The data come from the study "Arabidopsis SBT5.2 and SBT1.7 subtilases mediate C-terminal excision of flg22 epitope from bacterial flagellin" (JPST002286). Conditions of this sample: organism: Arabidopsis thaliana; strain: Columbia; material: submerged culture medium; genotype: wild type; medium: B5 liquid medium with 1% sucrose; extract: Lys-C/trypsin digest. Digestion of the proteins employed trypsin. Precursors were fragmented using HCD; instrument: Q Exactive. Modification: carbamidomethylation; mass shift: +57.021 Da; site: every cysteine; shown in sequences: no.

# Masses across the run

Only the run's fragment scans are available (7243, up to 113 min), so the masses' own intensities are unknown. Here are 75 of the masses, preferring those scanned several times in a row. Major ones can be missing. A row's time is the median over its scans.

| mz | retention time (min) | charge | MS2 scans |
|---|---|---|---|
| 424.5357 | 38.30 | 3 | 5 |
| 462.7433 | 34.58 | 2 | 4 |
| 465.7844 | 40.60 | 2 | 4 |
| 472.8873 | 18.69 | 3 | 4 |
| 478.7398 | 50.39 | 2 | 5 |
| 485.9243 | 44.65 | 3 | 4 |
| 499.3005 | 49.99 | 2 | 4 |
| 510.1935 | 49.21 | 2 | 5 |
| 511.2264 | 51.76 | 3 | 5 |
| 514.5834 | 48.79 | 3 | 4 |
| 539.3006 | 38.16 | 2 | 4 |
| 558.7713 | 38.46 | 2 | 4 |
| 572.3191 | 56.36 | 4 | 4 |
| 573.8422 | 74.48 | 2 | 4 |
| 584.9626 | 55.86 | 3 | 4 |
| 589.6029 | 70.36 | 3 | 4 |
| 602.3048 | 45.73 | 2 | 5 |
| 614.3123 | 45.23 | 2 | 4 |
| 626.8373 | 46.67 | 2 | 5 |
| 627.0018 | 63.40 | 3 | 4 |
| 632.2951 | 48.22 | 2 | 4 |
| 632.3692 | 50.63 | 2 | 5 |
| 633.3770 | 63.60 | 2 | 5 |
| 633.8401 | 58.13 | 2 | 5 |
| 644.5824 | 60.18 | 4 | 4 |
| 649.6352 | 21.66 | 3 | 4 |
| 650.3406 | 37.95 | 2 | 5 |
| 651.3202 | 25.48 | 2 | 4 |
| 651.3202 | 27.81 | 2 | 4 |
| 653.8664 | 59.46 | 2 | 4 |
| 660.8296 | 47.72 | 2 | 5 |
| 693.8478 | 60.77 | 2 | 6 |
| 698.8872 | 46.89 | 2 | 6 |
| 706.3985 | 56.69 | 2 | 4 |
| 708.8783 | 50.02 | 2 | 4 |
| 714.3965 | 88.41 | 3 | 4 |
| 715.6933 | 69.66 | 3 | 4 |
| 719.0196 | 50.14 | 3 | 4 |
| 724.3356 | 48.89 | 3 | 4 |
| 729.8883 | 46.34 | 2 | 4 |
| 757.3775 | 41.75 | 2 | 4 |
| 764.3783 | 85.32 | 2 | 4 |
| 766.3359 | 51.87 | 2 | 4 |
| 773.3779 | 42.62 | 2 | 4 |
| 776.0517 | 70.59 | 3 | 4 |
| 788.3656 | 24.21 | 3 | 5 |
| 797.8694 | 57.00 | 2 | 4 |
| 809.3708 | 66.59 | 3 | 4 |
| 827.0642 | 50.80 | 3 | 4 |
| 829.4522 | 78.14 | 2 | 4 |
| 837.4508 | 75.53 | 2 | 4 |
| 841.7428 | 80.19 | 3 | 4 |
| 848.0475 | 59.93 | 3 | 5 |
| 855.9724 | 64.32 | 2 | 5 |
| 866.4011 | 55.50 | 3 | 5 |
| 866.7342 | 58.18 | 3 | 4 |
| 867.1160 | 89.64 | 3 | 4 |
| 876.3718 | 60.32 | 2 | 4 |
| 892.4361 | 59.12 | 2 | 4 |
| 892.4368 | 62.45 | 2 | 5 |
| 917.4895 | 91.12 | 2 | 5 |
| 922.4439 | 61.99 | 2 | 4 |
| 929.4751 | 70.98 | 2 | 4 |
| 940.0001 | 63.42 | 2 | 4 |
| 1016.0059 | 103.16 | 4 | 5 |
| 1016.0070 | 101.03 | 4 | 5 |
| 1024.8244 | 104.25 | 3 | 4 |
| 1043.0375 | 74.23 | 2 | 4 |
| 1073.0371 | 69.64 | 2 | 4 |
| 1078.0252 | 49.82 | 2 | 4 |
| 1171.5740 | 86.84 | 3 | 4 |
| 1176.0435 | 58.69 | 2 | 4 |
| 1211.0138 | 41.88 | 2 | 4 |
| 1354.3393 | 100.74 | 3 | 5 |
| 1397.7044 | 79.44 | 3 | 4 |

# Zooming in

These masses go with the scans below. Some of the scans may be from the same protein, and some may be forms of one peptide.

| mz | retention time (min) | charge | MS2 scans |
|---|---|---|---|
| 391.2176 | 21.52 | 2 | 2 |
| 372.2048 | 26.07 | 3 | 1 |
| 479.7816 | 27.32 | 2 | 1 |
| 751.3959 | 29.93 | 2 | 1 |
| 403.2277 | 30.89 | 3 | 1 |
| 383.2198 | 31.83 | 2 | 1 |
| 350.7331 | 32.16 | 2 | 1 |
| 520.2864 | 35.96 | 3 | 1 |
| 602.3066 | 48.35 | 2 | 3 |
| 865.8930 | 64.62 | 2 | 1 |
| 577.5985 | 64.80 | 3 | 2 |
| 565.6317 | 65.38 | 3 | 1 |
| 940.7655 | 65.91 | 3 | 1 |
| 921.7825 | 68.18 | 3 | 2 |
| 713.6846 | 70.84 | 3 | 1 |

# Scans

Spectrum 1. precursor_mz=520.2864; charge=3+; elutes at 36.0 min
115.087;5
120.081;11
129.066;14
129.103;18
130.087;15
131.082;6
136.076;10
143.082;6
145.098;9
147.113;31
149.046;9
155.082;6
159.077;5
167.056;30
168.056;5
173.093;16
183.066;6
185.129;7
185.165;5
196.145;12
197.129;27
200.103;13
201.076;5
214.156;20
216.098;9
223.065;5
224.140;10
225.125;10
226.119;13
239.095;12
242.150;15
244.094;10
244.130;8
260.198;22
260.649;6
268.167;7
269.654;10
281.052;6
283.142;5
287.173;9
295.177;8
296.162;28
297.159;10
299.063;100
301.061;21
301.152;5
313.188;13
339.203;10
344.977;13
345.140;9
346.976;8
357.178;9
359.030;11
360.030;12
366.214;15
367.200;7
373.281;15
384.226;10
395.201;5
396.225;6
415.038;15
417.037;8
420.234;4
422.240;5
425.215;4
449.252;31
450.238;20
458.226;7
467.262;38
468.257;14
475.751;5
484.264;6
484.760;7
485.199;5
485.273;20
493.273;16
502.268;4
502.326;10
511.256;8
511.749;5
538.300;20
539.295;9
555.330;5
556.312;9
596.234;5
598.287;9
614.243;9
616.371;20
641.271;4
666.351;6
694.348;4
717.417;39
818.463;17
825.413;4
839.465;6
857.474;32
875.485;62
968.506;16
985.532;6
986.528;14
Fragment ions: 147.113 -> y1 +K; 260.198 -> y2 +L; 373.281 -> y3 +L; 502.326 -> y4 +E; 616.371 -> y5 +N; 717.417 -> y6 +T; 818.463 -> y7 +T; 875.485 -> y8 +G; 242.150 -> b2 +QL; 313.188 -> b3 +A; 384.226 -> b4 +A; 485.273 -> b5 +T; 556.312 -> b6 +A; 129.103 -> y1-H2O; 130.087 -> y1-NH3; 857.474 -> y8-H2O; 985.532 -> y9-H2O; 493.273 -> y9-H2O++; 224.140 -> b2-H2O; 225.125 -> b2-NH3; 295.177 -> b3-H2O; 296.162 -> b3-NH3; 366.214 -> b4-H2O; 367.200 -> b4-NH3; 467.262 -> b5-H2O; 538.300 -> b6-H2O; 825.413 -> b9-NH3; 214.156 -> a2; 115.087 -> AA-CO internal; 131.082 -> GT-CO internal; 143.082 -> AA internal; 145.098 -> AT-CO internal; 155.082 -> AT-H2O internal; 159.077 -> GT internal; 173.093 -> AT internal; 185.129 -> LA internal; 200.103 -> AQ internal; 216.098 -> TN internal; 226.119 -> AAT-H2O internal; 244.094 -> NE internal; 244.130 -> AAT internal; 283.142 -> TAQ-H2O internal; 301.152 -> TAQ internal; 345.140 -> TNE internal; 357.178 -> NEL internal; 458.226 -> TNEL internal
Assignment: QLAATAQGTTNELLK (prob. 99%)
Protein: Flagellar hook-associated protein FlgL (flgL, Q884Z1, Pseudomonas syringae)

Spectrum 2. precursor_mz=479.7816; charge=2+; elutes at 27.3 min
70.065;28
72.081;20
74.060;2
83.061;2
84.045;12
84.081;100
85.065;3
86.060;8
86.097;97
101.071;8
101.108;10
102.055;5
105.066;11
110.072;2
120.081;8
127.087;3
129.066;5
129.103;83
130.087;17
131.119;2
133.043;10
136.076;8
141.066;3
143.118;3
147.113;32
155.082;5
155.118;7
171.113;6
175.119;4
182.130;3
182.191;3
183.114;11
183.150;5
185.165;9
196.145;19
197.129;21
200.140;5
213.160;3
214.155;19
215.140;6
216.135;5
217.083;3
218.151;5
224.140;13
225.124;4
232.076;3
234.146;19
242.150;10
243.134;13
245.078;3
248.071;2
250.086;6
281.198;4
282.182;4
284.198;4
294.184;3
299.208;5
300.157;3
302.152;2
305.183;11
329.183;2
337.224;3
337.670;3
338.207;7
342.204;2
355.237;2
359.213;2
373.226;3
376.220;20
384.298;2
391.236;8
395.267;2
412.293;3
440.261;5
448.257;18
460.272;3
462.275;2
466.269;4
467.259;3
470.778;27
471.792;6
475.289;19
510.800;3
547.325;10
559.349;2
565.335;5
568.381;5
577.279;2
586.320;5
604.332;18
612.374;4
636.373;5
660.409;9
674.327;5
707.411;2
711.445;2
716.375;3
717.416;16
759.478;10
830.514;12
Fragment ions: 147.113 -> y1 +K; 234.146 -> y2 +S; 305.183 -> y3 +A; 376.220 -> y4 +A; 475.289 -> y5 +V; 604.332 -> y6 +E; 717.416 -> y7 +L; 359.213 -> y7++; 242.150 -> b2 +QL; 355.237 -> b3 +L; 129.103 -> y1-H2O; 130.087 -> y1-NH3; 216.135 -> y2-H2O; 586.320 -> y6-H2O; 224.140 -> b2-H2O; 225.124 -> b2-NH3; 337.224 -> b3-H2O; 338.207 -> b3-NH3; 466.269 -> b4-H2O; 565.335 -> b5-H2O; 636.373 -> b6-H2O; 707.411 -> b7-H2O; 101.071 -> a1; 214.155 -> a2; 470.778 -> precursor-H2O++; 143.118 -> VA-CO internal; 171.113 -> VA internal; 215.140 -> LE-CO internal; 243.134 -> LE internal; 300.157 -> EVA internal; 329.183 -> VAAS internal; 342.204 -> LEV internal; 72.081 -> V immonium; 84.045 -> E-H2O immonium; 84.081 -> K-NH3 immonium; 86.097 -> L/I immonium; 101.108 -> K immonium; 102.055 -> E immonium
Assignment: QLLEVAASK (prob. 99%)
Protein: Acyl-CoA-binding domain-containing protein 6 (ACBP6, P57752, Arabidopsis thaliana)

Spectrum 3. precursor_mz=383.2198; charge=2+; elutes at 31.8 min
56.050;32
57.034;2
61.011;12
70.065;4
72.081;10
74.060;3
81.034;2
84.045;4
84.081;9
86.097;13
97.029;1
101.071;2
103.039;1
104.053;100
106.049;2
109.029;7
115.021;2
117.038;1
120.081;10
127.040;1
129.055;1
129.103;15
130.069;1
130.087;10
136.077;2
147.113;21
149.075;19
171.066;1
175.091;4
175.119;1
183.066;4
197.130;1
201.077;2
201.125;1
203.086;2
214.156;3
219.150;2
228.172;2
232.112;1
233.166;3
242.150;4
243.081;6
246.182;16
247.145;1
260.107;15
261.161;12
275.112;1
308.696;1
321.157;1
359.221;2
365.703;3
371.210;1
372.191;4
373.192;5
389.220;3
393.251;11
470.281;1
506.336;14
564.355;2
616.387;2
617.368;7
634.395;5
Fragment ions: 147.113 -> y1 +K; 246.182 -> y2 +V; 506.336 -> y4 +FL; 634.395 -> y6 +AG; 203.086 -> b2 +MA; 260.107 -> b3 +G; 129.103 -> y1-H2O; 130.087 -> y1-NH3; 228.172 -> y2-H2O; 617.368 -> y6-NH3; 175.091 -> a2; 232.112 -> a3; 233.166 -> FL-CO internal; 261.161 -> FL internal; 389.220 -> AGFL internal; 72.081 -> V immonium; 84.081 -> K-NH3 immonium; 86.097 -> L/I immonium; 104.053 -> M immonium; 120.081 -> F immonium
Assignment: MAGFLVK (prob. 70%) or MGIAFVK (prob. 15%)
Protein: Fatty acid amide hydrolase-like (LOC104233950, A0A1U7XFJ6, Nicotiana sylvestris), if the peptide is right

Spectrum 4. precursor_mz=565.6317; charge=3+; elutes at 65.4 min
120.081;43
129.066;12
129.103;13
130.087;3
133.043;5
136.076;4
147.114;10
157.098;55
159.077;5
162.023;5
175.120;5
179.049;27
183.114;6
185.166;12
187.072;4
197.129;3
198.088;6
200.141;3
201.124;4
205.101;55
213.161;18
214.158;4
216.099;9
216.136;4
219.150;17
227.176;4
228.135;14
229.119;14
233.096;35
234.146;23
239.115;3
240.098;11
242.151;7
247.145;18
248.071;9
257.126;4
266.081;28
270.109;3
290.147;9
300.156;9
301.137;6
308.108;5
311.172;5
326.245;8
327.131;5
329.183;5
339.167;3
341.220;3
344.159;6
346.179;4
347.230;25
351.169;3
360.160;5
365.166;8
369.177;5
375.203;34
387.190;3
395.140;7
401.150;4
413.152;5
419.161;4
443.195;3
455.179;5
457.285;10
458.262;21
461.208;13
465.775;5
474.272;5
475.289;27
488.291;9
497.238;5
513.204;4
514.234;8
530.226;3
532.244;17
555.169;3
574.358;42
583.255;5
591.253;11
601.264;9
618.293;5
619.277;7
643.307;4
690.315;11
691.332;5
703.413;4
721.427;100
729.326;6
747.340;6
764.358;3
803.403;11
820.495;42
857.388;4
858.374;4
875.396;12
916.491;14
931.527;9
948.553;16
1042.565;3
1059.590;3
Fragment ions: 147.114 -> y1 +K; 234.146 -> y2 +S; 347.230 -> y3 +L; 475.289 -> y4 +Q; 574.358 -> y5 +V; 721.427 -> y6 +F; 820.495 -> y7 +V; 948.553 -> y8 +Q; 233.096 -> b2 +TM; 346.179 -> b3 +L; 461.208 -> b4 +D; 532.244 -> b5 +A; 619.277 -> b6 +S; 747.340 -> b7 +Q; 875.396 -> b8 +Q; 129.103 -> y1-H2O; 130.087 -> y1-NH3; 216.136 -> y2-H2O; 458.262 -> y4-NH3; 703.413 -> y6-H2O; 931.527 -> y8-NH3; 465.775 -> y8-H2O++; 1059.590 -> y9-NH3; 443.195 -> b4-H2O; 514.234 -> b5-H2O; 601.264 -> b6-H2O; 729.326 -> b7-H2O; 857.388 -> b8-H2O; 858.374 -> b8-NH3; 205.101 -> a2; 159.077 -> AS internal; 183.114 -> LS-H2O internal; 187.072 -> DA internal; 198.088 -> SQ-H2O internal; 200.141 -> QV-CO internal; 201.124 -> LS internal; 216.099 -> SQ internal; 219.150 -> VF-CO internal; 228.135 -> QV internal; 229.119 -> LD internal; 242.151 -> QL internal; 247.145 -> VF internal; 257.126 -> QQ internal; 300.156 -> LDA internal; 311.172 -> QLS-H2O internal; 329.183 -> QLS internal; 341.220 -> VQL internal; 344.159 -> SQQ internal; 360.160 -> MLD internal; 375.203 -> QVF internal; 387.190 -> LDAS internal; 474.272 -> QVFV internal; 488.291 -> FVQL internal; 120.081 -> F immonium
Assignment: TMLDASQQVFVQLSK (prob. 99%)
Protein: Flagellar hook-associated protein FlgL (flgL, Q884Z1, Pseudomonas syringae)

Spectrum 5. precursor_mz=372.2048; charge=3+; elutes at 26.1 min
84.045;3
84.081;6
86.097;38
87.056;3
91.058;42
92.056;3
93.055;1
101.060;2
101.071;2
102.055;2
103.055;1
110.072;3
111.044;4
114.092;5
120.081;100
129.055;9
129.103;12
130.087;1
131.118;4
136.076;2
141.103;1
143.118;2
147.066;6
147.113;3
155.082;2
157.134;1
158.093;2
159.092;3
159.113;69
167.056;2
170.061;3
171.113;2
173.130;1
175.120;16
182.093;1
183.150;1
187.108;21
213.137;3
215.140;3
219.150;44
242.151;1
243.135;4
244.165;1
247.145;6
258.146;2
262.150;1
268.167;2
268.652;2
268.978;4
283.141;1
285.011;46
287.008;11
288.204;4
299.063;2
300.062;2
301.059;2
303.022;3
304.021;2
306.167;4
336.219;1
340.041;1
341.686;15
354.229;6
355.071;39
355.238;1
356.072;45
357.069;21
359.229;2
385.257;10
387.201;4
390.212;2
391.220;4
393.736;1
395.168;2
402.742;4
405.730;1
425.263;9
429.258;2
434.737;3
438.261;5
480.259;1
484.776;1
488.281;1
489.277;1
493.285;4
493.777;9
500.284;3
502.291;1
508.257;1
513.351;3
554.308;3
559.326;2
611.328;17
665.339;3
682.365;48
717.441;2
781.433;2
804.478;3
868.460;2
Fragment ions: 175.120 -> y1 +R; 288.204 -> y2 +I; 425.263 -> y3 +H; 213.137 -> y3++; 554.308 -> y4 +E; 611.328 -> y5 +G; 306.167 -> y5++; 682.365 -> y6 +A; 341.686 -> y6++; 781.433 -> y7 +V; 391.220 -> y7++; 868.460 -> y8 +S; 434.737 -> y8++; 247.145 -> b2 +FV; 158.093 -> y1-NH3; 268.652 -> y4-H2O++; 665.339 -> y6-NH3; 219.150 -> a2; 258.146 -> SVA internal; 395.168 -> AGEH internal; 84.045 -> E-H2O immonium; 86.097 -> L/I immonium; 102.055 -> E immonium; 110.072 -> H immonium; 120.081 -> F immonium
Assignment: FVSVAGEHIR (prob. 99%)
Protein: Uncharacterized protein (At5g47330, A0A654G8S8, Arabidopsis thaliana)

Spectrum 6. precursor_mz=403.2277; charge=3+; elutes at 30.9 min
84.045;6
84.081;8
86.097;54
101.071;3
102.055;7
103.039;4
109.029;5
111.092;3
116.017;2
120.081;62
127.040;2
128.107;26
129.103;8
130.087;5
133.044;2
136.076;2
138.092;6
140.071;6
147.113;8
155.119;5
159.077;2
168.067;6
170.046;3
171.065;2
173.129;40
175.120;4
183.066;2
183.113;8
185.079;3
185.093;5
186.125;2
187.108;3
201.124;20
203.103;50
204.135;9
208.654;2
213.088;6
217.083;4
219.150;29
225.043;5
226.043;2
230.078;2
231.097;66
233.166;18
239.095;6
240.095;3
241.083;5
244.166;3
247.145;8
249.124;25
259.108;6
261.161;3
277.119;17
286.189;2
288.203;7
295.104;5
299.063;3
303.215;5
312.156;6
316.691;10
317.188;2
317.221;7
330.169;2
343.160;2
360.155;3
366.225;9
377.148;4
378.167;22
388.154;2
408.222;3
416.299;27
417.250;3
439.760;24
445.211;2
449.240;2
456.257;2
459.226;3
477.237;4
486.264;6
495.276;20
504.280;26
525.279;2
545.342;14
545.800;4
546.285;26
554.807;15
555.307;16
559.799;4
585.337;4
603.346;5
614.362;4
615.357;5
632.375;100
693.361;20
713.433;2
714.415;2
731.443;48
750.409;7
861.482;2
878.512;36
Fragment ions: 147.113 -> y1 +K; 303.215 -> y2 +R; 416.299 -> y3 +L; 208.654 -> y3++; 545.342 -> y4 +E; 632.375 -> y5 +S; 316.691 -> y5++; 731.443 -> y6 +V; 366.225 -> y6++; 878.512 -> y7 +F; 439.760 -> y7++; 504.280 -> y8++ +E; 554.807 -> y9++ +T; 201.124 -> b2 +VT; 330.169 -> b3 +E; 477.237 -> b4 +F; 129.103 -> y1-H2O; 130.087 -> y1-NH3; 286.189 -> y2-NH3; 614.362 -> y5-H2O; 713.433 -> y6-H2O; 714.415 -> y6-NH3; 861.482 -> y7-NH3; 495.276 -> y8-H2O++; 545.800 -> y9-H2O++; 183.113 -> b2-H2O; 312.156 -> b3-H2O; 459.226 -> b4-H2O; 173.129 -> a2; 449.240 -> a4; 187.108 -> VS internal; 203.103 -> TE-CO internal; 213.088 -> TE-H2O internal; 217.083 -> SE internal; 219.150 -> FV-CO internal; 231.097 -> TE internal; 247.145 -> FV internal; 249.124 -> EF-CO internal; 259.108 -> EF-H2O internal; 277.119 -> EF internal; 360.155 -> TEF-H2O internal; 378.167 -> TEF internal; 84.045 -> E-H2O immonium; 84.081 -> K-NH3 immonium; 86.097 -> L/I immonium; 102.055 -> E immonium; 120.081 -> F immonium; 555.307 -> y9++ isotope
Assignment: VTEFVSELRK (prob. 99%)
Protein: Glutathione S-transferase U19 (GSTU19, Q9ZRW8, Arabidopsis thaliana)

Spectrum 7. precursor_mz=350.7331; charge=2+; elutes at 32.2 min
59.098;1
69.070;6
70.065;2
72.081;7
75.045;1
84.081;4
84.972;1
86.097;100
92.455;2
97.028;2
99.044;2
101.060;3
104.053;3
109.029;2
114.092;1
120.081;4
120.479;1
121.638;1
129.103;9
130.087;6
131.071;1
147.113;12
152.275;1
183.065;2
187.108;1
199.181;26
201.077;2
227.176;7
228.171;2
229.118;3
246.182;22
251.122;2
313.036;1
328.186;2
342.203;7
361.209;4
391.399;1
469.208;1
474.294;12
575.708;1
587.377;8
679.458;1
Fragment ions: -
Assignment: no confident match

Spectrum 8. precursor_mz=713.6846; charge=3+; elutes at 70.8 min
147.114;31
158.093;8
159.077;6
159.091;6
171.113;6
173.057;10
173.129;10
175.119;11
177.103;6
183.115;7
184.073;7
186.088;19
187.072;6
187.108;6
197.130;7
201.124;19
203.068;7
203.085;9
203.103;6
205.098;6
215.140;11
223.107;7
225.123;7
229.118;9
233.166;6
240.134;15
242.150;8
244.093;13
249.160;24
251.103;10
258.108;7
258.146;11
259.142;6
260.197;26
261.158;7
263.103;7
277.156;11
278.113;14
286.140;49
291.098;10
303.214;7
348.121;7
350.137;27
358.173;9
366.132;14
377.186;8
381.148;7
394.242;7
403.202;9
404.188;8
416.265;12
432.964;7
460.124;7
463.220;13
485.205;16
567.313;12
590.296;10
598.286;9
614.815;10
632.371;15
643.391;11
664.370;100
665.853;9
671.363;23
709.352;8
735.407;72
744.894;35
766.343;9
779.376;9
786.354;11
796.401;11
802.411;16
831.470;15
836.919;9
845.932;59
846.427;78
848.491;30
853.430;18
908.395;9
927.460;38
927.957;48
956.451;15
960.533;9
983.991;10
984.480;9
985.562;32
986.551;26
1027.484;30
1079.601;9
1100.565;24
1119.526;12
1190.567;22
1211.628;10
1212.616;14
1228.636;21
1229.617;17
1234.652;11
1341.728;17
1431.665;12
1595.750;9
Fragment ions: 147.114 -> y1 +K; 260.197 -> y2 +L; 567.313 -> y5 +SGY; 664.370 -> y6 +P; 735.407 -> y7 +A; 848.491 -> y8 +L; 985.562 -> y9 +H; 1100.565 -> y10 +D; 1228.636 -> y11 +Q; 614.815 -> y11++; 1341.728 -> y12 +I; 671.363 -> y12++; 744.894 -> y13++ +F; 802.411 -> y14++ +D; 845.932 -> y15++ +S; 927.460 -> y16++ +Y; 983.991 -> y17++ +I; 173.057 -> b2 +GD; 286.140 -> b3 +I; 831.470 -> y8-NH3; 1211.628 -> y11-NH3; 836.919 -> y15-H2O++; 258.146 -> a3; 201.124 -> DI-CO internal; 203.068 -> SD internal; 223.107 -> YS-CO internal; 229.118 -> DI internal; 242.150 -> IQ internal; 244.093 -> QD internal; 249.160 -> IY-CO internal; 251.103 -> YS internal; 263.103 -> DF internal; 277.156 -> IY internal; 348.121 -> YSD-H2O internal; 350.137 -> SDF internal; 366.132 -> YSD internal; 463.220 -> SDFI internal; 846.427 -> y15++ isotope; 927.957 -> y16++ isotope
Assignment: GDIYSDFIQDHLAPSGYLK (prob. 99%)
Protein: Uncharacterized protein (At5g47330, A0A654G8S8, Arabidopsis thaliana)

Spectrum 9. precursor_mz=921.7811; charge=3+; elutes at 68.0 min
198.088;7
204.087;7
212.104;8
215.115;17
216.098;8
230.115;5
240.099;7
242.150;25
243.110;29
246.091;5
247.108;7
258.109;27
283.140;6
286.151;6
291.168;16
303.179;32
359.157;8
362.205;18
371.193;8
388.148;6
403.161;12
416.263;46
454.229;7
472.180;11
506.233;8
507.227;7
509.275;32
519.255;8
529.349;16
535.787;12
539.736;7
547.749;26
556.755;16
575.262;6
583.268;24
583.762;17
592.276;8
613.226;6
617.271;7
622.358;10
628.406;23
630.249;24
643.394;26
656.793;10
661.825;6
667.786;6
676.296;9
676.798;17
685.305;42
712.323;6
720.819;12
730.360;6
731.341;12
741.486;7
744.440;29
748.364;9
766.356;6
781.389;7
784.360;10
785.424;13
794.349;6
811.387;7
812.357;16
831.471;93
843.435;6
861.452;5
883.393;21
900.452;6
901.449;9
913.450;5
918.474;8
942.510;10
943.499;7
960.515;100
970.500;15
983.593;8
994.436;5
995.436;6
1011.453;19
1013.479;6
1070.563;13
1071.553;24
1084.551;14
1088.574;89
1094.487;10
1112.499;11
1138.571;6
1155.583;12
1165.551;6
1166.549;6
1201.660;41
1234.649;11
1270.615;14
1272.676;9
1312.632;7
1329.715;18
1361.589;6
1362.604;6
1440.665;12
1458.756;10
Fragment ions: 291.168 -> y3 +GSK; 362.205 -> y4 +A; 509.275 -> y5 +F; 622.358 -> y6 +I; 785.424 -> y7 +Y; 970.500 -> y9 +GQ; 1084.551 -> y10 +N; 1155.583 -> y11 +A; 1270.615 -> y12 +D; 781.389 -> y22+++; 507.227 -> b4; 748.364 -> b6 +QI; 861.452 -> b7 +L; 918.474 -> b8 +G; 403.161 -> b3-NH3; 617.271 -> b5-H2O; 730.360 -> b6-H2O; 731.341 -> b6-NH3; 843.435 -> b7-H2O; 901.449 -> b8-NH3
Assignment: QYQSQILGLMNSQDANGQYIFAGSK selected as M+2 (prob. 90%) or QYQSQILGLMN[Deamidated]SQDANGQYIFAGSK selected as M+1 (prob. 10%)
Protein: Flagellar hook-associated protein FlgL (flgL, Q884Z1, Pseudomonas syringae)

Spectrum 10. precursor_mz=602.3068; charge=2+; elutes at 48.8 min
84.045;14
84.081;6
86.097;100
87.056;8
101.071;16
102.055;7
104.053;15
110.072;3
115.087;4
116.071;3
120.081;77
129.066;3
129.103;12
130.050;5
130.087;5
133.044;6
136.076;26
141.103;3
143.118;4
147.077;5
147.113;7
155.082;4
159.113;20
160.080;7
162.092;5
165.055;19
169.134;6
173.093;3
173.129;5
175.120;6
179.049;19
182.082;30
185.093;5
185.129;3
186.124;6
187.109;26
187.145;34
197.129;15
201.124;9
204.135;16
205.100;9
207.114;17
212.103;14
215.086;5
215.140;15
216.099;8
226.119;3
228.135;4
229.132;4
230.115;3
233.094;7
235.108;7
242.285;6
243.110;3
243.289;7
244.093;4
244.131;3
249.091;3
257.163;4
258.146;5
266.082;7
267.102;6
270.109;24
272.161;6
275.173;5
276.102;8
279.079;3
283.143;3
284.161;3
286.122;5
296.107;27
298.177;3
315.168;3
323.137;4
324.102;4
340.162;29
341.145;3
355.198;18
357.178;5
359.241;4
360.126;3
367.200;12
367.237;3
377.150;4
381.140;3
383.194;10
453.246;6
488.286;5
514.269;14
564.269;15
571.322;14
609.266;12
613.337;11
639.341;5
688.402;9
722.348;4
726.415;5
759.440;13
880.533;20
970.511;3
Fragment ions: 147.113 -> y1 +K; 204.135 -> y2 +G; 367.200 -> y3 +Y; 514.269 -> y4 +F; 613.337 -> y5 +V; 726.415 -> y6 +L; 235.108 -> b2 +FS; 129.103 -> y1-H2O; 130.087 -> y1-NH3; 186.124 -> y2-H2O; 187.109 -> y2-NH3; 355.198 -> y6-NH3++; 207.114 -> a2; 357.178 -> DQL internal; 488.286 -> QLVF internal; 84.045 -> Q-NH3 immonium; 84.081 -> K-NH3 immonium; 86.097 -> L/I immonium; 101.071 -> Q immonium; 120.081 -> F immonium; 136.076 -> Y immonium
Assignment: FSDQLVFYGK (prob. 99%)
Protein: hypothetical protein (AT9943_LOCUS3974, A0A7G2E445, Arabidopsis thaliana)

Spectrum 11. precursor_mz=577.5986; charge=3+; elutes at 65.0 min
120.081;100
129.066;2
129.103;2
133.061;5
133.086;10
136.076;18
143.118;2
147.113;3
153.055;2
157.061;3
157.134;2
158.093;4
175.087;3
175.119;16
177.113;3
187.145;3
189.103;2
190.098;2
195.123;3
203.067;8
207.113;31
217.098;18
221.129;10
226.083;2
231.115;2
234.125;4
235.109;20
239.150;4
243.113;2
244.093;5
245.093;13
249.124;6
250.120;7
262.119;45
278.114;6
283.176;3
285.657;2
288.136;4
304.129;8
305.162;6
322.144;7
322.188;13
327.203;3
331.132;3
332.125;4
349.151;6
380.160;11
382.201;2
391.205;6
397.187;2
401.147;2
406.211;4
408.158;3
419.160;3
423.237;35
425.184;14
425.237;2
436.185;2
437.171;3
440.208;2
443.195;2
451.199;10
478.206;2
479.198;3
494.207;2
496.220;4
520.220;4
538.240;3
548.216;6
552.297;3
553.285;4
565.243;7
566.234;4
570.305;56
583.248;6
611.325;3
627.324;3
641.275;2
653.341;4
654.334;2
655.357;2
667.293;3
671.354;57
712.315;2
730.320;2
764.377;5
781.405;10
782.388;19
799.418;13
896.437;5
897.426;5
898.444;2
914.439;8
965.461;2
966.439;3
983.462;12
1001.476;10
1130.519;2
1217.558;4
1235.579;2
Fragment ions: 175.119 -> y1 +R; 322.188 -> y2 +F; 423.237 -> y3 +T; 570.305 -> y4 +F; 285.657 -> y4++; 671.354 -> y5 +T; 799.418 -> y6 +Q; 914.439 -> y7 +D; 1001.476 -> y8 +S; 1235.579 -> y10 +SF; 262.119 -> b2 +FN; 425.184 -> b3 +Y; 496.220 -> b4 +A; 583.248 -> b5 +S; 730.320 -> b6 +F; 158.093 -> y1-NH3; 305.162 -> y2-NH3; 406.211 -> y3-NH3; 552.297 -> y4-H2O; 553.285 -> y4-NH3; 653.341 -> y5-H2O; 654.334 -> y5-NH3; 781.405 -> y6-H2O; 782.388 -> y6-NH3; 391.205 -> y6-H2O++; 896.437 -> y7-H2O; 983.462 -> y8-H2O; 1130.519 -> y9-H2O; 1217.558 -> y10-H2O; 245.093 -> b2-NH3; 408.158 -> b3-NH3; 478.206 -> b4-H2O; 479.198 -> b4-NH3; 565.243 -> b5-H2O; 566.234 -> b5-NH3; 712.315 -> b6-H2O; 234.125 -> a2; 397.187 -> a3; 203.067 -> SD internal; 207.113 -> YA-CO internal; 221.129 -> TF-CO internal; 231.115 -> TF-H2O internal; 235.109 -> YA internal; 244.093 -> DQ internal; 249.124 -> TF internal; 250.120 -> NY-CO internal; 278.114 -> NY internal; 304.129 -> YAS-H2O internal; 322.144 -> YAS internal; 349.151 -> NYA internal; 436.185 -> NYAS internal; 437.171 -> SFSD internal; 120.081 -> F immonium; 136.076 -> Y immonium
Assignment: FNYASFSDQTFTFR (prob. 99%)
Protein: Flagellar hook-associated protein FlgL (flgL, Q884Z1, Pseudomonas syringae)

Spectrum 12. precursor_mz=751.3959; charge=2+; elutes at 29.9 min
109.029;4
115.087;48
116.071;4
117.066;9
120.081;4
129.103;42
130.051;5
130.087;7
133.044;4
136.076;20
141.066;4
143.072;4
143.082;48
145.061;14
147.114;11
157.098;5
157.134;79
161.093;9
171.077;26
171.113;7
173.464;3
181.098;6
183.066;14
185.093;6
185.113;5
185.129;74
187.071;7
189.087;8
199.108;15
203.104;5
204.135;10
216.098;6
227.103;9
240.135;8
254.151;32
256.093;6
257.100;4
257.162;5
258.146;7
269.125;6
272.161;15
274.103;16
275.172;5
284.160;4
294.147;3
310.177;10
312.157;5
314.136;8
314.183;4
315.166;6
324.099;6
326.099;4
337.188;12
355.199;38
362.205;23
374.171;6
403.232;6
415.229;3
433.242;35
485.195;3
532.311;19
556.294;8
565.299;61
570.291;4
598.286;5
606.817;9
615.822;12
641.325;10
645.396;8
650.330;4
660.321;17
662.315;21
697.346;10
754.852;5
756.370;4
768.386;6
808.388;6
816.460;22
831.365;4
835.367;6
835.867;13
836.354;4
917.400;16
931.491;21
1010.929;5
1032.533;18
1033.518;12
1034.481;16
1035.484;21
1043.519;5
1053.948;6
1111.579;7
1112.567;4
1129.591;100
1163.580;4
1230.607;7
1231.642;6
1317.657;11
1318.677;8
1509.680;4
Fragment ions: 147.114 -> y1 +K; 275.172 -> y2 +Q; 362.205 -> y3 +S; 433.242 -> y4 +A; 532.311 -> y5 +V; 645.396 -> y6 +L; 816.460 -> y8 +GN; 931.491 -> y9 +D; 1032.533 -> y10 +T; 1129.591 -> y11 +P; 565.299 -> y11++; 615.822 -> y12++ +T; 185.129 -> b2 +AL; 272.161 -> b3 +S; 129.103 -> y1-H2O; 130.087 -> y1-NH3; 257.162 -> y2-H2O; 258.146 -> y2-NH3; 415.229 -> y4-H2O; 1111.579 -> y11-H2O; 1112.567 -> y11-NH3; 556.294 -> y11-H2O++; 606.817 -> y12-H2O++; 650.330 -> y13-H2O++; 254.151 -> b3-H2O; 355.199 -> b4-H2O; 157.134 -> a2; 161.093 -> ST-CO internal; 171.077 -> ST-H2O internal; 171.113 -> VA internal; 181.098 -> TP-H2O internal; 189.087 -> ST internal; 199.108 -> TP internal; 216.098 -> SQ internal; 256.093 -> TDG-H2O internal; 274.103 -> TDG internal; 314.136 -> PTD internal; 598.286 -> PTDGNL internal
Assignment: ALSTPTDGNLVASQK (prob. 99%)
Protein: Flagellar hook-associated protein FlgL (flgL, Q884Z1, Pseudomonas syringae)

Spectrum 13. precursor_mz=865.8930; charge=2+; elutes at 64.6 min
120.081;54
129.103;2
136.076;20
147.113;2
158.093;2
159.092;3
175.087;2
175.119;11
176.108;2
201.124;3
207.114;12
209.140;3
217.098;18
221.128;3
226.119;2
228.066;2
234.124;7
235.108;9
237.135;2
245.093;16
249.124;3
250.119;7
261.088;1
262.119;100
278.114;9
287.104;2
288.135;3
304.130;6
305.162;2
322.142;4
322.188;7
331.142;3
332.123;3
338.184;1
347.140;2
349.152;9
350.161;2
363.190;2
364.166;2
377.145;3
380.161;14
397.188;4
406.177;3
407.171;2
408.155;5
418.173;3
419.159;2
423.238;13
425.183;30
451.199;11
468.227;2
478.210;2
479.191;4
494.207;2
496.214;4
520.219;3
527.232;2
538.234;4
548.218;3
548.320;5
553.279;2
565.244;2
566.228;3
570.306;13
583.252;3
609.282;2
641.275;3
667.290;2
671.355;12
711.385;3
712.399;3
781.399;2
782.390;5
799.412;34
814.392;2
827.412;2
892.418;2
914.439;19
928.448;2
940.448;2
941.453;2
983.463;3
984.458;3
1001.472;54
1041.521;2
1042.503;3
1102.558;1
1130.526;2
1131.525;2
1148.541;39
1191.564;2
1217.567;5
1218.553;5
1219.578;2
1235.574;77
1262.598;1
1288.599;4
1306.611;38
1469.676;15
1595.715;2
The same neutral mass as scan 11, in a different charge state and at about the same time. Shared peaks include scan 11's y2, y3, y4, y5, y6, y7, y8 and y10.
Fragment ions: 175.119 -> y1 +R; 322.188 -> y2 +F; 423.238 -> y3 +T; 570.306 -> y4 +F; 671.355 -> y5 +T; 799.412 -> y6 +Q; 914.439 -> y7 +D; 1001.472 -> y8 +S; 1148.541 -> y9 +F; 1235.574 -> y10 +S; 1306.611 -> y11 +A; 1469.676 -> y12 +Y; 262.119 -> b2 +FN; 425.183 -> b3 +Y; 583.252 -> b5 +AS; 158.093 -> y1-NH3; 305.162 -> y2-NH3; 553.279 -> y4-NH3; 781.399 -> y6-H2O; 782.390 -> y6-NH3; 983.463 -> y8-H2O; 1130.526 -> y9-H2O; 1217.567 -> y10-H2O; 1218.553 -> y10-NH3; 609.282 -> y10-H2O++; 1288.599 -> y11-H2O; 245.093 -> b2-NH3; 407.171 -> b3-H2O; 408.155 -> b3-NH3; 478.210 -> b4-H2O; 479.191 -> b4-NH3; 565.244 -> b5-H2O; 566.228 -> b5-NH3; 234.124 -> a2; 397.188 -> a3; 207.114 -> YA-CO internal; 221.128 -> TF-CO internal; 235.108 -> YA internal; 249.124 -> TF internal; 250.119 -> NY-CO internal; 278.114 -> NY internal; 304.130 -> YAS-H2O internal; 322.142 -> YAS internal; 349.152 -> NYA internal; 120.081 -> F immonium; 136.076 -> Y immonium; 984.458 -> y8-H2O isotope; 1131.525 -> y9-H2O isotope
Assignment: FNYASFSDQTFTFR (prob. 99%)
Protein: Flagellar hook-associated protein FlgL (flgL, Q884Z1, Pseudomonas syringae)

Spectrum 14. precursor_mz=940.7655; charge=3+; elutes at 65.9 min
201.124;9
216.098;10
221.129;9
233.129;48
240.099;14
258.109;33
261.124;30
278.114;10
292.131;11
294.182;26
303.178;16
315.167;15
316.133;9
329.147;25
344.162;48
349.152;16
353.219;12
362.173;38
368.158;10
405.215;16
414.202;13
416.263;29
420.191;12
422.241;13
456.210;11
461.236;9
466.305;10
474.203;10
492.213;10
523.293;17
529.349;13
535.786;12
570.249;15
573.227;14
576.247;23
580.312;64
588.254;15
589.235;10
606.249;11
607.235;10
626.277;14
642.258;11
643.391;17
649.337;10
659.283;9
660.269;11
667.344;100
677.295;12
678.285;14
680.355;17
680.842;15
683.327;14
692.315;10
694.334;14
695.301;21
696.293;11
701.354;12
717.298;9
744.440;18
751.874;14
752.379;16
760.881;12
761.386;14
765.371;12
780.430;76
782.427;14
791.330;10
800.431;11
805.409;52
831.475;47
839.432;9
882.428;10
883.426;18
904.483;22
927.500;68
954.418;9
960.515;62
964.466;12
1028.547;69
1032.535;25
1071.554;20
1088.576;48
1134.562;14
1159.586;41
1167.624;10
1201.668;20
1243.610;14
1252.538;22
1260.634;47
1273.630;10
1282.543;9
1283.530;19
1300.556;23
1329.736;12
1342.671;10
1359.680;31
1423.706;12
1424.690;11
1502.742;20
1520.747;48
Fragment ions: 294.182 -> y2 +FK; 422.241 -> y3 +Q; 523.293 -> y4 +T; 580.312 -> y5 +G; 667.344 -> y6 +S; 780.430 -> y7 +L; 927.500 -> y8 +F; 1028.547 -> y9 +T; 1159.586 -> y10 +M; 1260.634 -> y11 +T; 1423.706 -> y12 +Y; 1520.747 -> y13 +P; 760.881 -> y13++; 695.301 -> b7; 1300.556 -> b13; 405.215 -> y3-NH3; 649.337 -> y6-H2O; 1243.610 -> y11-NH3; 1502.742 -> y13-H2O; 751.874 -> y13-H2O++; 258.109 -> b3-H2O; 329.147 -> b4-H2O; 492.213 -> b5-H2O; 606.249 -> b6-H2O; 607.235 -> b6-NH3; 677.295 -> b7-H2O; 1282.543 -> b13-H2O; 1283.530 -> b13-NH3; 201.124 -> LS internal; 233.129 -> PY-CO internal; 261.124 -> PY internal; 278.114 -> YN internal; 292.131 -> YQ internal; 344.162 -> PYT-H2O internal; 349.152 -> AYN internal; 362.173 -> PYT internal; 420.191 -> AYNA internal; 752.379 -> y13-H2O++ isotope; 761.386 -> y13++ isotope
Assignment: STSAYNAGYQAGEPYTMTFLSGTQFK (prob. 99%)
Protein: Flagellar hook-associated protein FlgL (flgL, Q884Z1, Pseudomonas syringae)
Likely co-fragmented peptide: SGGGSLEIVVSETGWPTEGAVGTSVENAK, charge 3, m/z 940.13; its peaks: 461.236 -> y4; 701.354 -> b8; 805.409 -> y8; 904.483 -> y9; 1032.535 -> y11; 1273.630 -> b14; 1359.680 -> y14

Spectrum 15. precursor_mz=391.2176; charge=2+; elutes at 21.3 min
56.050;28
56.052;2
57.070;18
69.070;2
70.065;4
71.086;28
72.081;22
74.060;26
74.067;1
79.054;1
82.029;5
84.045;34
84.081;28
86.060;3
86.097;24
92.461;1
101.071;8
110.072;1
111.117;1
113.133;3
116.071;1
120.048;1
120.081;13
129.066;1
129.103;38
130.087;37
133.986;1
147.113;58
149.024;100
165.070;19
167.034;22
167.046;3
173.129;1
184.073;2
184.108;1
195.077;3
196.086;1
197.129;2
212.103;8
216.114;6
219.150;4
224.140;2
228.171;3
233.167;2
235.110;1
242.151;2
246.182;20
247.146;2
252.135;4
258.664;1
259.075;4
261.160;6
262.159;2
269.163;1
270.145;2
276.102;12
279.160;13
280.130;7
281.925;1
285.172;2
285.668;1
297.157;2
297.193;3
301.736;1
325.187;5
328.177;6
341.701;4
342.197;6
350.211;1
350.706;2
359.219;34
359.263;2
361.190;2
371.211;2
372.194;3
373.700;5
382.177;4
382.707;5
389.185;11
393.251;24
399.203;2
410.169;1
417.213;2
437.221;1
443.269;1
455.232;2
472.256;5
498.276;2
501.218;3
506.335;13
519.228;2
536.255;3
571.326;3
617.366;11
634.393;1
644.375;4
Fragment ions: 147.113 -> y1 +K; 246.182 -> y2 +V; 359.263 -> y3 +L; 506.335 -> y4 +F; 634.393 -> y6 +AG; 276.102 -> b3 +M[Oxidation]AG; 536.255 -> b5 +FL; 129.103 -> y1-H2O; 130.087 -> y1-NH3; 228.171 -> y2-H2O; 617.366 -> y6-NH3; 212.103 -> b3-CH4SO; 472.256 -> b5-CH4SO; 571.326 -> b6-CH4SO; 120.048 -> a1; 359.219 -> precursor-CH4SO++; 382.707 -> precursor-NH3++; 72.081 -> V immonium; 84.081 -> K-NH3 immonium; 86.097 -> L/I immonium; 120.081 -> F immonium
Assignment: M[Oxidation]AGFLVK (prob. 85%) or M[Oxidation]GIAFVK (prob. 10%)
Protein: Fatty acid amide hydrolase-like (LOC104233950, A0A1U7XFJ6, Nicotiana sylvestris)

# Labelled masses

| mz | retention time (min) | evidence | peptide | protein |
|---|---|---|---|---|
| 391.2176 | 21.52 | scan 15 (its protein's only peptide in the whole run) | M[Oxidation]AGFLVK | Fatty acid amide hydrolase-like (A0A1U7XFJ6) (rests on one peptide) |
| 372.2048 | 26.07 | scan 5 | FVSVAGEHIR | Uncharacterized protein (A0A654G8S8) |
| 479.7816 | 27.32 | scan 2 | QLLEVAASK | ACBP6 |
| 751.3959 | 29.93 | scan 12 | ALSTPTDGNLVASQK | flgL |
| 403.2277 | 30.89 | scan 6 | VTEFVSELRK | GSTU19 |
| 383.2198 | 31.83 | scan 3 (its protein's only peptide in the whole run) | MAGFLVK (uncertain) | Fatty acid amide hydrolase-like (A0A1U7XFJ6), if the peptide is right (rests on one peptide) |
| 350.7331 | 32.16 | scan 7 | unknown | - |
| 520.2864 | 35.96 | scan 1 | QLAATAQGTTNELLK | flgL |
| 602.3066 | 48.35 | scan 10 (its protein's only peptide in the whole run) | FSDQLVFYGK | hypothetical protein (A0A7G2E445) (rests on one peptide) |
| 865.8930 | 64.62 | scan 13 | FNYASFSDQTFTFR | flgL |
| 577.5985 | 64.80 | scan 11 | FNYASFSDQTFTFR | flgL |
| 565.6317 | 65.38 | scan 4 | TMLDASQQVFVQLSK | flgL |
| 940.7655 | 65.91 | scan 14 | STSAYNAGYQAGEPYTMTFLSGTQFK | flgL |
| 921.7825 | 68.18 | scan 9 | QYQSQILGLMNSQDANGQYIFAGSK selected as M+2 | flgL |
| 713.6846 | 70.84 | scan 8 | GDIYSDFIQDHLAPSGYLK | Uncharacterized protein (A0A654G8S8) |

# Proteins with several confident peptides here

- Scans 1, 4, 9, 11, 12, 13 and 14: 6 peptides of Flagellar hook-associated protein FlgL (flgL, Q884Z1, Pseudomonas syringae). These scans cover residues 116-140, 215-240, 259-272, 424-438, 468-482 and 509-523 of its 530 residues.
- Scans 5 and 8: 2 peptides of Uncharacterized protein (At5g47330, A0A654G8S8, Arabidopsis thaliana). These scans cover residues 156-174 and 271-280 of its 314 residues.